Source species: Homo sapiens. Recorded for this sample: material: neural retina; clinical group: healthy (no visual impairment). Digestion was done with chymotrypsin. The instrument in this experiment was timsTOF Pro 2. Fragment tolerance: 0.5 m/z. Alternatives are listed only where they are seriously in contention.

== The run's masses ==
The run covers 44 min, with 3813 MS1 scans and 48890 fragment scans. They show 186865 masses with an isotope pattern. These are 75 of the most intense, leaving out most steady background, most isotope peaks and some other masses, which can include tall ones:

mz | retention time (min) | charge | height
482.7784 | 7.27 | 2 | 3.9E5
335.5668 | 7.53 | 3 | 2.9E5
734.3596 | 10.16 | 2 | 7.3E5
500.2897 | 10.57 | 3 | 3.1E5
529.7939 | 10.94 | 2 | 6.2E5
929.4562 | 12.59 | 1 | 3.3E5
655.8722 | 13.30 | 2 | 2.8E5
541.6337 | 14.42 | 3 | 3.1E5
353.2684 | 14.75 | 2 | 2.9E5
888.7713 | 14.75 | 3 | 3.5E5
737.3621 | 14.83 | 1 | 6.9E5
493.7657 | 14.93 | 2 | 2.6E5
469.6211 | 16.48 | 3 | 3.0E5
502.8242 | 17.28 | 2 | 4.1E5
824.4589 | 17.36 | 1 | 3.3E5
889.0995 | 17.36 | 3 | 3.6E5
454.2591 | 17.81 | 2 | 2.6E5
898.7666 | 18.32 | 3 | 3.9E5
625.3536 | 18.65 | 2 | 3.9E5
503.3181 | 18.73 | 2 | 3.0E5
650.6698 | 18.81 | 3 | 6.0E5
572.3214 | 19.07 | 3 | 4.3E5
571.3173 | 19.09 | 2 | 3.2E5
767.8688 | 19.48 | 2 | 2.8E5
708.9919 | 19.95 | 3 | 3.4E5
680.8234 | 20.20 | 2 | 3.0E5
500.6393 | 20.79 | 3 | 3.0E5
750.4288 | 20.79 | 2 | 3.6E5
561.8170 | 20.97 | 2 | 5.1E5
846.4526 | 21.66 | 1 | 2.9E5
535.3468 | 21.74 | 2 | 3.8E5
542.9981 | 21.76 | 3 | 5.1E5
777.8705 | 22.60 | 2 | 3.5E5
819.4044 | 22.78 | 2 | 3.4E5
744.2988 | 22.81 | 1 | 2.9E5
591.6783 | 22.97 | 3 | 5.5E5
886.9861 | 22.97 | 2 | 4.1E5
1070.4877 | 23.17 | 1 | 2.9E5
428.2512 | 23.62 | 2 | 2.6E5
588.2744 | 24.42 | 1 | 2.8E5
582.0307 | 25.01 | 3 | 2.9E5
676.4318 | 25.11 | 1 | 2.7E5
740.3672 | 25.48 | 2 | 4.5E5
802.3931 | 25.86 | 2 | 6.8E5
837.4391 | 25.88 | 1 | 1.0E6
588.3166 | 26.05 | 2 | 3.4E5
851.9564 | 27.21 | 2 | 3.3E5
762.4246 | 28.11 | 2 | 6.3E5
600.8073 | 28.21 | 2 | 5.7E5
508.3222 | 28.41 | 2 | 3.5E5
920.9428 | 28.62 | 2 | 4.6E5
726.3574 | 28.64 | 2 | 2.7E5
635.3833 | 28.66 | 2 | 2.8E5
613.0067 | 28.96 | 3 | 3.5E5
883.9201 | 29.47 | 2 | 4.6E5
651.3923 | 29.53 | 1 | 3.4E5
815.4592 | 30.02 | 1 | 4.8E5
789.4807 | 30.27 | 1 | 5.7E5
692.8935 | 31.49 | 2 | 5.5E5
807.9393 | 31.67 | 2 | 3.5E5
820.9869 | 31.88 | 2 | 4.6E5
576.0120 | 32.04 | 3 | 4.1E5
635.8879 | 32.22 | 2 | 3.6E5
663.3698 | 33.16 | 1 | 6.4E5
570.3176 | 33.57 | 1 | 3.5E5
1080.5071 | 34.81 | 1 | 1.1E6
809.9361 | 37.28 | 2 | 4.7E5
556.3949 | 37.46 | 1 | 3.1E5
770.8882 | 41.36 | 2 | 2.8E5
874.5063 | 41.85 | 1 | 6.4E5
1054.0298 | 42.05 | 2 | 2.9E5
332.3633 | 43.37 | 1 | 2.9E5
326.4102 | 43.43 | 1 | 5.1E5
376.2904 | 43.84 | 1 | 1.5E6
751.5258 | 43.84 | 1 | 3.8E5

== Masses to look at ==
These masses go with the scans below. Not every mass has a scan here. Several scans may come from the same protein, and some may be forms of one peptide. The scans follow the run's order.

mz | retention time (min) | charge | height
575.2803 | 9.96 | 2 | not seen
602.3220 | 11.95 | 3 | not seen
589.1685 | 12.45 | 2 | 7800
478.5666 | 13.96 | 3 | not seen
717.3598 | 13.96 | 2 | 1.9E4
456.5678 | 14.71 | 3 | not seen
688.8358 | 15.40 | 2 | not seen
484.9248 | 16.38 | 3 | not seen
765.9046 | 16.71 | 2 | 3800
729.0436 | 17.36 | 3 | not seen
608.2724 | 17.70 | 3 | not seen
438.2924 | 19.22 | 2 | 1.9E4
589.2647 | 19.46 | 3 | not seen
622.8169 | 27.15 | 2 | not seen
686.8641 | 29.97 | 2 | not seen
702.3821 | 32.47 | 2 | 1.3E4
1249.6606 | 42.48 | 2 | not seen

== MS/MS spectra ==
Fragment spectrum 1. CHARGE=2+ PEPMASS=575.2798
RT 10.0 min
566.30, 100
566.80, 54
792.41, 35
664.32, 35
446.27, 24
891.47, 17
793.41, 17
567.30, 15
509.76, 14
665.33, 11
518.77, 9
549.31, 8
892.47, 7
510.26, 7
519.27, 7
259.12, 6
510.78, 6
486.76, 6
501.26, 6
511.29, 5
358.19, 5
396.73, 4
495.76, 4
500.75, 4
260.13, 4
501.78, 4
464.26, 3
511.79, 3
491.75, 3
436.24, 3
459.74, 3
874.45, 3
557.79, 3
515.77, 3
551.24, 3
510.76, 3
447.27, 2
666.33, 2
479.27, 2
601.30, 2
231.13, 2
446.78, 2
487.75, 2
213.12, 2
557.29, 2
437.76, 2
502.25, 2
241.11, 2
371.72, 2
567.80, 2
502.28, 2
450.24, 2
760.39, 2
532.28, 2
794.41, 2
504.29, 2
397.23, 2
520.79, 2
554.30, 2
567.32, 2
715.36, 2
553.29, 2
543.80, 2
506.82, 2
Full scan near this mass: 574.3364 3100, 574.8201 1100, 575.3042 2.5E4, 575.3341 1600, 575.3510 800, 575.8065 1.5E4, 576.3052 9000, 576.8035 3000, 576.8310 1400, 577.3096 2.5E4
Candidates, best first: {"EEVKDRC[Carbamidomethyl]TL": 0.99}
From: Cofilin-1 (CFL1, P23528)
Identified fragments: 549.31 is y4; 664.32 is y5; 792.41 is y6; 396.73 is y6(2+); 891.47 is y7; 446.27 is y7(2+); 259.12 is b2; 358.19 is b3; 601.30 is b5; 509.76 is b8(2+); 874.45 is y7-NH3; 241.11 is b2-H2O; 231.13 is a2; 566.30 is prec-H2O(2+); 665.33 is y5 13C; 793.41 is y6 13C; 892.47 is y7 13C

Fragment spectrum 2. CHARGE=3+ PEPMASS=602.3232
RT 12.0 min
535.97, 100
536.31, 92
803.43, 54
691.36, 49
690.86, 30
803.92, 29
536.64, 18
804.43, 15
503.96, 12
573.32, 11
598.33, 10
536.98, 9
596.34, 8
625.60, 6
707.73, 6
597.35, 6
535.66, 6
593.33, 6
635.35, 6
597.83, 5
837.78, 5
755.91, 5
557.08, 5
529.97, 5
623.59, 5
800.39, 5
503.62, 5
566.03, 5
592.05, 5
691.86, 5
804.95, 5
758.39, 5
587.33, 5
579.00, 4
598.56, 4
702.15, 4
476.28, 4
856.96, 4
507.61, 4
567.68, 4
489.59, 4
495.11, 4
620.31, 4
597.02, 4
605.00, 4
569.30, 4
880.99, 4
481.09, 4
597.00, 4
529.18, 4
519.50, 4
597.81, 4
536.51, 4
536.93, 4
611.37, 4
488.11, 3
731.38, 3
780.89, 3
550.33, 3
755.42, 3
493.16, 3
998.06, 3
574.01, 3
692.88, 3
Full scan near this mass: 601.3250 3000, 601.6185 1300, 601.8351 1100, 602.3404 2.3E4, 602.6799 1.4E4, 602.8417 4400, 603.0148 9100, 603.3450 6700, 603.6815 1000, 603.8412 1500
Candidates, best first: {"LMDFLSPTLQVASRNL": 0.50}
From: Bcl-2-like protein 15 (BCL2L15, Q5TBC7), if the peptide is right
Identified fragments: 620.31 is b5

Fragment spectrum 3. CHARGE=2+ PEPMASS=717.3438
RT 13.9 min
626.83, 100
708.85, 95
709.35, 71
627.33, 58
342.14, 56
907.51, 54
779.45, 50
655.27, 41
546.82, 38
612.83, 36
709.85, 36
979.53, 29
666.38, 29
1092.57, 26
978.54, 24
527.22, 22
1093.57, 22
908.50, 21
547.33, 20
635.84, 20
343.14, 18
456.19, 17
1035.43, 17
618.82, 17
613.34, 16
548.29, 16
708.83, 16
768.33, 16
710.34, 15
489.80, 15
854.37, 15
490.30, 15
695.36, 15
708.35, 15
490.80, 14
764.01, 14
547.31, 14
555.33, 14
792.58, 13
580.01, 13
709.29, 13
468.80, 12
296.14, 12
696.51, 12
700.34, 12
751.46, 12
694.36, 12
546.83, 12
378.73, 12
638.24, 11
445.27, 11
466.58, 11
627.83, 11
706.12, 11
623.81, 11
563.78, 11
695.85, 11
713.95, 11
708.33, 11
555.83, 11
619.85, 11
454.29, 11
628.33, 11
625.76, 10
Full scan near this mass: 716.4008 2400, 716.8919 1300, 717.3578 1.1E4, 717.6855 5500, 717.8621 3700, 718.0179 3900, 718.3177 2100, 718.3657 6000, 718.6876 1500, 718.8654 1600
Candidates, best first: {"TGIKHELQANC[Carbamidomethyl]Y": 0.99}
From: Cofilin-1 (CFL1, P23528)
Identified fragments: 342.14 is y2; 456.19 is y3; 527.22 is y4; 655.27 is y5; 768.33 is y6; 666.38 is b6; 779.45 is b7; 907.51 is b8; 978.54 is b9; 1092.57 is b10; 546.82 is b10(2+); 626.83 is b11(2+); 638.24 is y5-NH3 or y10(2+); 708.35 is prec-H2O(2+); 908.50 is b8 13C; 1093.57 is b10 13C

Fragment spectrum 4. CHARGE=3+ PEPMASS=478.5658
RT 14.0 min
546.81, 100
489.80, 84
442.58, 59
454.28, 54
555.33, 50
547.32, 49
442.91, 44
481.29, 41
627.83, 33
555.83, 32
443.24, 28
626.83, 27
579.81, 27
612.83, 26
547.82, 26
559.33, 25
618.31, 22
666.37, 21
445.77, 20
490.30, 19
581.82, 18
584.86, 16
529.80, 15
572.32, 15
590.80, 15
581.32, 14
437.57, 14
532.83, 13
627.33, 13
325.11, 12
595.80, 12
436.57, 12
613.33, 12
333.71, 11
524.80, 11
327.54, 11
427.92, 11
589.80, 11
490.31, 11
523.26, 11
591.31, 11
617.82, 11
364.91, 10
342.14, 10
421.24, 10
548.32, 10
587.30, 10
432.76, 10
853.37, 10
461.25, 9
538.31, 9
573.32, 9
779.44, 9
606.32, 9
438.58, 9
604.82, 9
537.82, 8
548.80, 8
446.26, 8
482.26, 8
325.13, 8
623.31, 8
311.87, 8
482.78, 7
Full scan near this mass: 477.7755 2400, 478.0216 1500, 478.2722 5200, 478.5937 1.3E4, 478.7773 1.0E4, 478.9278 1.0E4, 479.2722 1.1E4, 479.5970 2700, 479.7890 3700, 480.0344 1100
Same neutral mass as scan 3, in a different charge state and at about the same time. Shared peaks include that scan's b6, b7, b10(2+), b11(2+) and y2.
Candidates, best first: {"TGIKHELQANC[Carbamidomethyl]Y": 0.99}
From: Cofilin-1 (CFL1, P23528)
Identified fragments: 342.14 is y2; 581.82 is y9(2+); 666.37 is b6; 333.71 is b6(2+); 779.44 is b7; 454.28 is b8(2+); 489.80 is b9(2+); 546.81 is b10(2+); 626.83 is b11(2+)

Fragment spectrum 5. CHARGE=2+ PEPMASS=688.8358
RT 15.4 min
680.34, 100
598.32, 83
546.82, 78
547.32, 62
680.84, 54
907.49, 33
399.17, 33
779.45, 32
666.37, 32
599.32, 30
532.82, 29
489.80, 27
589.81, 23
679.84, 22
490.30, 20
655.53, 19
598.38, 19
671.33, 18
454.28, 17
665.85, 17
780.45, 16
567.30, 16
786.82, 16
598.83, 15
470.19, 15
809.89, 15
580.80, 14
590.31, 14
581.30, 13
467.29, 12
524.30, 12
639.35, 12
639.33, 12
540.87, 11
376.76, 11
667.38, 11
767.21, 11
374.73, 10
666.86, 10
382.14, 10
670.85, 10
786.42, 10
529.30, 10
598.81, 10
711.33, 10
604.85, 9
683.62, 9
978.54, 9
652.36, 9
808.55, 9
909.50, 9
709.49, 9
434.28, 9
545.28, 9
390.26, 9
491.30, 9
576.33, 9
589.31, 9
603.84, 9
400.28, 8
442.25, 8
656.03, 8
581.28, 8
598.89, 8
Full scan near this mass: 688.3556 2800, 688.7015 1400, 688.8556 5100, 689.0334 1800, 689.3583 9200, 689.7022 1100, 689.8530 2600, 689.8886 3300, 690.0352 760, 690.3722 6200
Compared with scan 3, this peptide measures about 57.02 Da lighter. Shared peaks include scan 3's b6, b7, b8, b9 and b10(2+). Shifted by that mass: that scan's y3 to 399.17, y4 to 470.19, y5 to 598.32, y6 to 711.33.
Candidates, best first: {"TGIKHELQANCY": 0.99}
From: Cofilin-1 (CFL1, P23528)
Identified fragments: 399.17 is y3; 470.19 is y4; 598.32 is y5; 711.33 is y6; 400.28 is b4; 666.37 is b6; 779.45 is b7; 907.49 is b8; 978.54 is b9; 546.82 is b10(2+); 679.84 is prec-H2O(2+); 780.45 is b7 13C

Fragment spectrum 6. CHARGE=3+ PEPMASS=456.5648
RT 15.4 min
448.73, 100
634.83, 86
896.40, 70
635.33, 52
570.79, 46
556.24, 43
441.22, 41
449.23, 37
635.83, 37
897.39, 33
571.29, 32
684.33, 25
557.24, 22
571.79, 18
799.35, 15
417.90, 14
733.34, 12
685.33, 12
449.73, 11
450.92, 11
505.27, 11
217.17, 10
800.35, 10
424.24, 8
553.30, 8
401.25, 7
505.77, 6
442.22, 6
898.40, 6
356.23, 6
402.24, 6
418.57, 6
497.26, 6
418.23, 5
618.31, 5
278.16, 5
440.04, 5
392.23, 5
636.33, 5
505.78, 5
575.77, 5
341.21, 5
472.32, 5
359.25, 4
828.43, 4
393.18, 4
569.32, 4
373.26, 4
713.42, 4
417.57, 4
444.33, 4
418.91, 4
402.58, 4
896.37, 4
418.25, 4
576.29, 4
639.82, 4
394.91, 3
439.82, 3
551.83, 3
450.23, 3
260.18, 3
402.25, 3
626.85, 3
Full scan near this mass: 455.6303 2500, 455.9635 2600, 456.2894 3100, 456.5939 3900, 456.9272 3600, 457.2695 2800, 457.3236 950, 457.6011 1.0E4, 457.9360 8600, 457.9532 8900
Candidates, best first: {"VKMLPDKDCRY": 0.99}
From: Cofilin-1 (CFL1, P23528)
Identified fragments: 441.22 is y3; 556.24 is y4; 684.33 is y5; 799.35 is y6; 896.40 is y7; 448.73 is y7(2+); 505.27 is y8(2+); 570.79 is y9(2+); 634.83 is y10(2+); 359.25 is b3; 472.32 is b4; 569.32 is b5; 341.21 is b3-H2O; 417.90 is y10-H2O(3+) or y10-NH3(3+); 450.92 is prec-H2O(3+); 442.22 is y3 13C; 685.33 is y5 13C; 897.39 is y7 13C

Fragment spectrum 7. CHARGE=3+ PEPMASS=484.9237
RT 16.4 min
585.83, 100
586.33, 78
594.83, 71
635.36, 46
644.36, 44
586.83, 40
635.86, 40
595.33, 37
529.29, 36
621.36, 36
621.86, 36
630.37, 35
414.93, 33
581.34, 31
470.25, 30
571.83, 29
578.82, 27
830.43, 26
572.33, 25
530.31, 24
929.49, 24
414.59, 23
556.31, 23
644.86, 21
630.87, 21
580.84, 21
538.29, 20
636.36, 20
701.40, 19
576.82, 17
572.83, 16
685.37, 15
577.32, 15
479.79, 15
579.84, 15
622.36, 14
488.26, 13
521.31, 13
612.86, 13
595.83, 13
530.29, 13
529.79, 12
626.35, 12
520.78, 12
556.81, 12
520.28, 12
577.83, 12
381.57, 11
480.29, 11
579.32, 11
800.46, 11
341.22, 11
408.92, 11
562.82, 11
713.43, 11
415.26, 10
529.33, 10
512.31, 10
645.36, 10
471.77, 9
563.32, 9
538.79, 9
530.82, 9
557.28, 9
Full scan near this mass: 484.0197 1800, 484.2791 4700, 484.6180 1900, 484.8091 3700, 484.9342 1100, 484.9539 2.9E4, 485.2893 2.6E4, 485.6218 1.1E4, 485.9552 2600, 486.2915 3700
Candidates, best first: {"ETKESKKEDLVF": 0.99}
From: Cofilin-1 (CFL1, P23528) (or a close relative)
Identified fragments: 488.26 is b4; 538.29 is b9(2+); 594.83 is b10(2+); 644.36 is b11(2+); 341.22 is b3-H2O; 470.25 is b4-H2O

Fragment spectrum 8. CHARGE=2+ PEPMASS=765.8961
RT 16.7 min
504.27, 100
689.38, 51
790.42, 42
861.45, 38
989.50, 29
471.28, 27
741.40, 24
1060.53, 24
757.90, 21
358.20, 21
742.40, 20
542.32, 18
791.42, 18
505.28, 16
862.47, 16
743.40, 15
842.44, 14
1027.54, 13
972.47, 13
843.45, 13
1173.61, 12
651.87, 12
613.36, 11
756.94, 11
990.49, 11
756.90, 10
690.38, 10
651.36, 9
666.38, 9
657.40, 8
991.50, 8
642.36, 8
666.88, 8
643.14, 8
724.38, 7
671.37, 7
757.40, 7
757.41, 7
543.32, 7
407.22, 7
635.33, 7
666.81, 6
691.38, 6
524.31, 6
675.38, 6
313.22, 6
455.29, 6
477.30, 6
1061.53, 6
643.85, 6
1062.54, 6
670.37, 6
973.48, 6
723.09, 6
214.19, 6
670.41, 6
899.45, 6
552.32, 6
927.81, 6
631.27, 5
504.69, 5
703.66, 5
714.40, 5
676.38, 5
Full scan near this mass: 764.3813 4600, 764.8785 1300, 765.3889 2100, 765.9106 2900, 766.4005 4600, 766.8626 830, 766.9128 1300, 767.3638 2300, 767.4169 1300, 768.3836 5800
Candidates, best first: {"TQQLAQATGKPPQY": 0.99}
From: Macrophage migration inhibitory factor (MIF, P14174)
Identified fragments: 407.22 is y3; 504.27 is y4; 689.38 is y6; 790.42 is y7; 861.45 is y8; 989.50 is y9; 1060.53 is y10; 1173.61 is y11; 651.36 is y12(2+); 358.20 is b3; 471.28 is b4; 542.32 is b5; 670.37 is b6; 741.40 is b7; 842.44 is b8; 899.45 is b9; 1027.54 is b10; 671.37 is y6-H2O; 972.47 is y9-NH3; 524.31 is b5-H2O; 724.38 is b7-NH3; 642.36 is a6; 756.94 is prec-H2O(2+); 543.32 is b5 13C; 690.38 is y6 13C; 791.42 is y7 13C; 862.47 is y8 13C; 973.48 is y9-NH3 13C; 990.49 is y9 13C; 1061.53 is y10 13C

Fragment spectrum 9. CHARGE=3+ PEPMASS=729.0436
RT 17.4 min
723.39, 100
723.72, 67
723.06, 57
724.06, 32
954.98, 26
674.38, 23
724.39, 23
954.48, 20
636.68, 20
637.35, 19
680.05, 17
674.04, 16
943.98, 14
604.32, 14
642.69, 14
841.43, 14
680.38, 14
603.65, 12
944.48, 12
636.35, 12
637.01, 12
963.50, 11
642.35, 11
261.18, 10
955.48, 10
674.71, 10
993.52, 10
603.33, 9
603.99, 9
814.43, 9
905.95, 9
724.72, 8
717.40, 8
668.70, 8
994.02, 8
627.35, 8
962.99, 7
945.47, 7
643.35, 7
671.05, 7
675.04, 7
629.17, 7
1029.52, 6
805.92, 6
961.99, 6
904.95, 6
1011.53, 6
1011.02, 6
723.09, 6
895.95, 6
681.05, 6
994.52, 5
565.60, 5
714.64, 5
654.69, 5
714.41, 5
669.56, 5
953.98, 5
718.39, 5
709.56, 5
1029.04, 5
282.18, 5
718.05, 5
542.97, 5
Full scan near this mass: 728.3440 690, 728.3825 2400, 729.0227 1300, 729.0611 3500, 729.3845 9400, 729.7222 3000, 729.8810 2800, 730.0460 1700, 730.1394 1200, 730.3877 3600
Candidates, best first: not identified

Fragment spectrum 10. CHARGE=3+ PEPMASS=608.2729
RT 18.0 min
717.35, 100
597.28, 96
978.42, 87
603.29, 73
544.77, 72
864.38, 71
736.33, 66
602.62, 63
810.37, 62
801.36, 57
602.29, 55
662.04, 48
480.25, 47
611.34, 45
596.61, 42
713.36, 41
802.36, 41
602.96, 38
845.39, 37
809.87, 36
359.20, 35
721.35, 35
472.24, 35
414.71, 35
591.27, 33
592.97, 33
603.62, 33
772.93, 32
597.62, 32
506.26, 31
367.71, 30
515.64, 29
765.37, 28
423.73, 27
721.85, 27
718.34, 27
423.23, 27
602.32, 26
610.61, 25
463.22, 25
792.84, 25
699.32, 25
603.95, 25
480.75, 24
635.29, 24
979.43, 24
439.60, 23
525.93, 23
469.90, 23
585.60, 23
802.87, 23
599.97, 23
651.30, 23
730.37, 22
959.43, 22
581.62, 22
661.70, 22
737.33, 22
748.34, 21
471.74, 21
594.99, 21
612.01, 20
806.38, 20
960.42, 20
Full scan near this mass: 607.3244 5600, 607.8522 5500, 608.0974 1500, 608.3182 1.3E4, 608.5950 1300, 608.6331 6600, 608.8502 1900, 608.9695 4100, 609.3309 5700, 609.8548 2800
Candidates, best first: {"DSRFPNQNQTRNC[Carbamidomethyl]W": 0.99}
From: Cytochrome c oxidase subunit 6B1 (COX6B1, P14854)
Identified fragments: 635.29 is y4; 736.33 is y5; 864.38 is y6; 978.42 is y7; 359.20 is b3; 506.26 is b4; 603.29 is b5; 717.35 is b6; 845.39 is b7; 423.23 is b7(2+); 959.43 is b8; 480.25 is b8(2+); 594.99 is b10(2+); 809.87 is b13(2+); 699.32 is b6-H2O; 602.62 is prec-H2O(3+); 737.33 is y5 13C; 979.43 is y7 13C

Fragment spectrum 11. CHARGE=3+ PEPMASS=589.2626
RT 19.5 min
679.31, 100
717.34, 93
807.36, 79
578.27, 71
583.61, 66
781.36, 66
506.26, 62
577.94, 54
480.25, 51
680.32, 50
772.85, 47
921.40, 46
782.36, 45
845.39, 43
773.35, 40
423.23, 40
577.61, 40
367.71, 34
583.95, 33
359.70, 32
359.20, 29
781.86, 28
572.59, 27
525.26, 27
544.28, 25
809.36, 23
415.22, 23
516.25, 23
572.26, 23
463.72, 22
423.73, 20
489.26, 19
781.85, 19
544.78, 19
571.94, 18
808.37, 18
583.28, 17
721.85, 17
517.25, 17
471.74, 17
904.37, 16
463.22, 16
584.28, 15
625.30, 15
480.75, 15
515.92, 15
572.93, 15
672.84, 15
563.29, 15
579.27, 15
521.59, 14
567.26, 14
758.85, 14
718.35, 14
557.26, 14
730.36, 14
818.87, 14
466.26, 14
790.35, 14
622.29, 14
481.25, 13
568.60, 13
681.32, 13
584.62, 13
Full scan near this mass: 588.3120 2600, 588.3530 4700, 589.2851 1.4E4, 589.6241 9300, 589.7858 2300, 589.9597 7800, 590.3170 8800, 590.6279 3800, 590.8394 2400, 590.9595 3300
Against scan 10, the neutral mass is about 57.03 Da lighter. Recurring here: scan 10's b3, b4, b6, b7, b7(2+) and b8(2+). Shifted by that mass, divided by the ion's charge: scan 10's b13(2+) to 781.36, y4 to 578.27, y5 to 679.31, y6 to 807.36, y7 to 921.40.
Candidates, best first: {"DSRFPNQNQTRNCW": 0.99}
From: Cytochrome c oxidase subunit 6B1 (COX6B1, P14854)
Identified fragments: 578.27 is y4; 679.31 is y5; 807.36 is y6; 921.40 is y7; 525.26 is y8(2+); 359.20 is b3; 506.26 is b4; 717.34 is b6; 845.39 is b7; 423.23 is b7(2+); 480.25 is b8(2+); 544.28 is b9(2+); 672.84 is b11(2+); 781.36 is b13(2+); 790.35 is y6-NH3; 489.26 is b4-NH3; 583.61 is prec-H2O(3+); 579.27 is y4 13C; 680.32 is y5 13C; 718.35 is b6 13C; 808.37 is y6 13C

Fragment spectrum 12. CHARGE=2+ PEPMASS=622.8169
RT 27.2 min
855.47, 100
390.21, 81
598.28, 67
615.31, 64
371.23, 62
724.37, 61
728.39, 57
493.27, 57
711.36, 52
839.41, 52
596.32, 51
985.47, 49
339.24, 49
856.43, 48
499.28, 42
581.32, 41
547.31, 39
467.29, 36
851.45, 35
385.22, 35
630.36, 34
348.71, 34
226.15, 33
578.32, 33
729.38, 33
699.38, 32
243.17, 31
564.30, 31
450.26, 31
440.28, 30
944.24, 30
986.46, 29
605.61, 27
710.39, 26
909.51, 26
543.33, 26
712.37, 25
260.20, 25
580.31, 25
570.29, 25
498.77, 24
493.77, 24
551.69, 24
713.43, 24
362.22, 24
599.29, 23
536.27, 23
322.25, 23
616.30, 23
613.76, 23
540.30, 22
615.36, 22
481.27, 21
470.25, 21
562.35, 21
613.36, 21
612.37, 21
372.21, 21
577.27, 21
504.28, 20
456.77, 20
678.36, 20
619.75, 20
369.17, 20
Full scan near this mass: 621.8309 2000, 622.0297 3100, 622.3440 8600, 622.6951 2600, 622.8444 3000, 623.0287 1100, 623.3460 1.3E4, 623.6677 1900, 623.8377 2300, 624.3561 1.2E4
Candidates, best first: {"FAGNPQLQEQL": 0.99}
From: Ubiquilin-4 (UBQLN4, Q9NRR5)
Identified fragments: 260.20 is y2; 630.36 is y5; 855.47 is y7; 390.21 is b4; 615.31 is b6; 728.39 is b7; 985.47 is b9; 612.37 is y5-H2O; 613.36 is y5-NH3; 470.25 is b5-NH3; 710.39 is b7-H2O; 362.22 is a4; 613.76 is prec-H2O(2+); 729.38 is b7 13C; 986.46 is b9 13C

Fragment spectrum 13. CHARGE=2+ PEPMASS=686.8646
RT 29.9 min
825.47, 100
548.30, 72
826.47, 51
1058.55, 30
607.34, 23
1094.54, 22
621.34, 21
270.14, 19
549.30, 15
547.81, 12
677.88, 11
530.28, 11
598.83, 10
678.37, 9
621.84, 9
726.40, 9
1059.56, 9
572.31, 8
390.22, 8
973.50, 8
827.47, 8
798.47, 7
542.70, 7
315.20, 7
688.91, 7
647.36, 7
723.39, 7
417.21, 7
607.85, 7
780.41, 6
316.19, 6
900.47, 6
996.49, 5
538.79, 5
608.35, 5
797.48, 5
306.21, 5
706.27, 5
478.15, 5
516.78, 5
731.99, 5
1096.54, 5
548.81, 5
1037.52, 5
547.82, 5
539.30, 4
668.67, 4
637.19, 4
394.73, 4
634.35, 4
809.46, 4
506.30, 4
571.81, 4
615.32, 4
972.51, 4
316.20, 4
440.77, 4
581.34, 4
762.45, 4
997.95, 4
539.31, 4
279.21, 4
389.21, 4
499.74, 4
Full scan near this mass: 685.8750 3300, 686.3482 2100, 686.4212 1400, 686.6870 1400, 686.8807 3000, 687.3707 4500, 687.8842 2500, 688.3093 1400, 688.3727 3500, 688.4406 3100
Candidates, best first: {"TNVPRASVPDGFL": 0.99}
From: Macrophage migration inhibitory factor (MIF, P14174)
Identified fragments: 279.21 is y2; 548.30 is y5; 647.36 is y6; 1058.55 is y10; 315.20 is b3; 726.40 is b7; 825.47 is b8; 1037.52 is b10; 1094.54 is b11; 547.81 is b11(2+); 621.34 is b6-H2O; 797.48 is a8; 530.28 is y5-H2O or y10(2+); 677.88 is prec-H2O(2+); 826.47 is b8 13C; 1059.56 is y10 13C

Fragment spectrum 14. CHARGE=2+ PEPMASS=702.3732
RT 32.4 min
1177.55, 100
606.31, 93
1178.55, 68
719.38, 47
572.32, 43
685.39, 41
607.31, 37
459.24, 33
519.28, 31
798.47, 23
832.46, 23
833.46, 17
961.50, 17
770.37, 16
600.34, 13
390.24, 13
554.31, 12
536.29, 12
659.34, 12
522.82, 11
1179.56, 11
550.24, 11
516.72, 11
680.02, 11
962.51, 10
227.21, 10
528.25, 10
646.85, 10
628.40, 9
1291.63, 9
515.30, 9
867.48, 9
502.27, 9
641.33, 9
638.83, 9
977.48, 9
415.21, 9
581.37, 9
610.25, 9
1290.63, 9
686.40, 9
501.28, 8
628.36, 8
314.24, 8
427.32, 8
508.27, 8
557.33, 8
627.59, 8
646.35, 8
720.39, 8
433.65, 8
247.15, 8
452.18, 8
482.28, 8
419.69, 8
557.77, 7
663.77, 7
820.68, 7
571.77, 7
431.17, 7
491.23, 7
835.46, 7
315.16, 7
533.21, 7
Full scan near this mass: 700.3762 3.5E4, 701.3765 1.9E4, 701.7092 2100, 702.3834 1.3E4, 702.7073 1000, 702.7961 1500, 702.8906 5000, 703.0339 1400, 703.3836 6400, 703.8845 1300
Candidates, best first: {"IISEELISEGKW": 0.99}
From: ADP-sugar pyrophosphatase (NUDT5, Q9UKK9)
Identified fragments: 390.24 is y3; 519.28 is y4; 606.31 is y5; 719.38 is y6; 832.46 is y7; 961.50 is y8; 1177.55 is y10; 1290.63 is y11; 227.21 is b2; 314.24 is b3; 572.32 is b5; 685.39 is b6; 798.47 is b7; 600.34 is b11(2+); 501.28 is y4-H2O; 502.27 is y4-NH3; 554.31 is b5-H2O; 867.48 is b8-H2O; 415.21 is a4; 607.31 is y5 13C; 686.40 is b6 13C; 720.39 is y6 13C; 962.51 is y8 13C; 1178.55 is y10 13C

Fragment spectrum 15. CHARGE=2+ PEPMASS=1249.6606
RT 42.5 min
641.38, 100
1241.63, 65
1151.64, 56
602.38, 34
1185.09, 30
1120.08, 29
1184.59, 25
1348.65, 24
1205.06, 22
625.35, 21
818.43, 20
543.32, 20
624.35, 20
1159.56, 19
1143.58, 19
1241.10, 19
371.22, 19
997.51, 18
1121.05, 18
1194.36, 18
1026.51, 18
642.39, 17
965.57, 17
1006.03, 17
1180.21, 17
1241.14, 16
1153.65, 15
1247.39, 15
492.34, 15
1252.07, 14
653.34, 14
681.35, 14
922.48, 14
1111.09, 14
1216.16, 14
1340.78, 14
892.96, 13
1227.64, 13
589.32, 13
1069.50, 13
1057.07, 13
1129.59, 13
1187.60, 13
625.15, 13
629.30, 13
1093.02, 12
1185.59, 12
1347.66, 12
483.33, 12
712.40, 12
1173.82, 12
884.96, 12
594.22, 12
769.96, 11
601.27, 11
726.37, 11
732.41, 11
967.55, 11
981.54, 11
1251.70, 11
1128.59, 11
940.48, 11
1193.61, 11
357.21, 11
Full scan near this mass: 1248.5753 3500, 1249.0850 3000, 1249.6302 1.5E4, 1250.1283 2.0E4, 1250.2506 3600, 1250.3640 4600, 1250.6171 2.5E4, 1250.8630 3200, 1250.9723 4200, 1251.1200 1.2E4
Candidates, best first: {"IVNTNVPRASVPDGFLSELTQQL": 0.99}
From: Macrophage migration inhibitory factor (MIF, P14174)
Identified fragments: 602.38 is y5; 818.43 is y7; 1347.66 is y12; 1143.58 is y21(2+); 641.38 is b6; 965.57 is b9; 1151.64 is b11; 371.22 is y3-NH3; 624.35 is b6-NH3; 1241.63 is prec-NH3(2+); 642.39 is b6 13C

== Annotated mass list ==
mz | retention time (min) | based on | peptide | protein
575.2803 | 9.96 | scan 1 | EEVKDRC[Carbamidomethyl]TL | CFL1
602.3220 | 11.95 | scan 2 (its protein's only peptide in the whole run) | LMDFLSPTLQVASRNL (uncertain) | BCL2L15, if the peptide is right (rests on one peptide)
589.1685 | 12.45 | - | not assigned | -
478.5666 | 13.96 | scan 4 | TGIKHELQANC[Carbamidomethyl]Y | CFL1
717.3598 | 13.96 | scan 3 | TGIKHELQANC[Carbamidomethyl]Y | CFL1
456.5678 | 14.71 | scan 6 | VKMLPDKDCRY | CFL1
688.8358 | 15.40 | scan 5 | TGIKHELQANCY | CFL1
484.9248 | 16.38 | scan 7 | ETKESKKEDLVF | CFL1 (or a close relative)
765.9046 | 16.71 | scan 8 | TQQLAQATGKPPQY | MIF
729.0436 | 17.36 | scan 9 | not assigned | -
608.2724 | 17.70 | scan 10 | DSRFPNQNQTRNC[Carbamidomethyl]W | COX6B1
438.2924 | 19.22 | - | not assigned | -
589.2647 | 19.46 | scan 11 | DSRFPNQNQTRNCW | COX6B1
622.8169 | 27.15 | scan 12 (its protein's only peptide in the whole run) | FAGNPQLQEQL | UBQLN4 (rests on one peptide)
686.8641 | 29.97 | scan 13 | TNVPRASVPDGFL | MIF
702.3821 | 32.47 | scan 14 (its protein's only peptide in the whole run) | IISEELISEGKW | NUDT5 (rests on one peptide)
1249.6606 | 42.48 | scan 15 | IVNTNVPRASVPDGFLSELTQQL | MIF

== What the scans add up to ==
- Scans 1, 3, 4, 5, 6 and 7: 4 peptides of Cofilin-1 (CFL1, P23528). These scans cover residues 72-82, 90-101 and 129-149 of its 166 residues. 1 of the peptides could also come from a close relative.
- Scans 8, 13 and 15: 3 peptides of Macrophage migration inhibitory factor (MIF, P14174). These scans cover residues 5-37 of its 115 residues.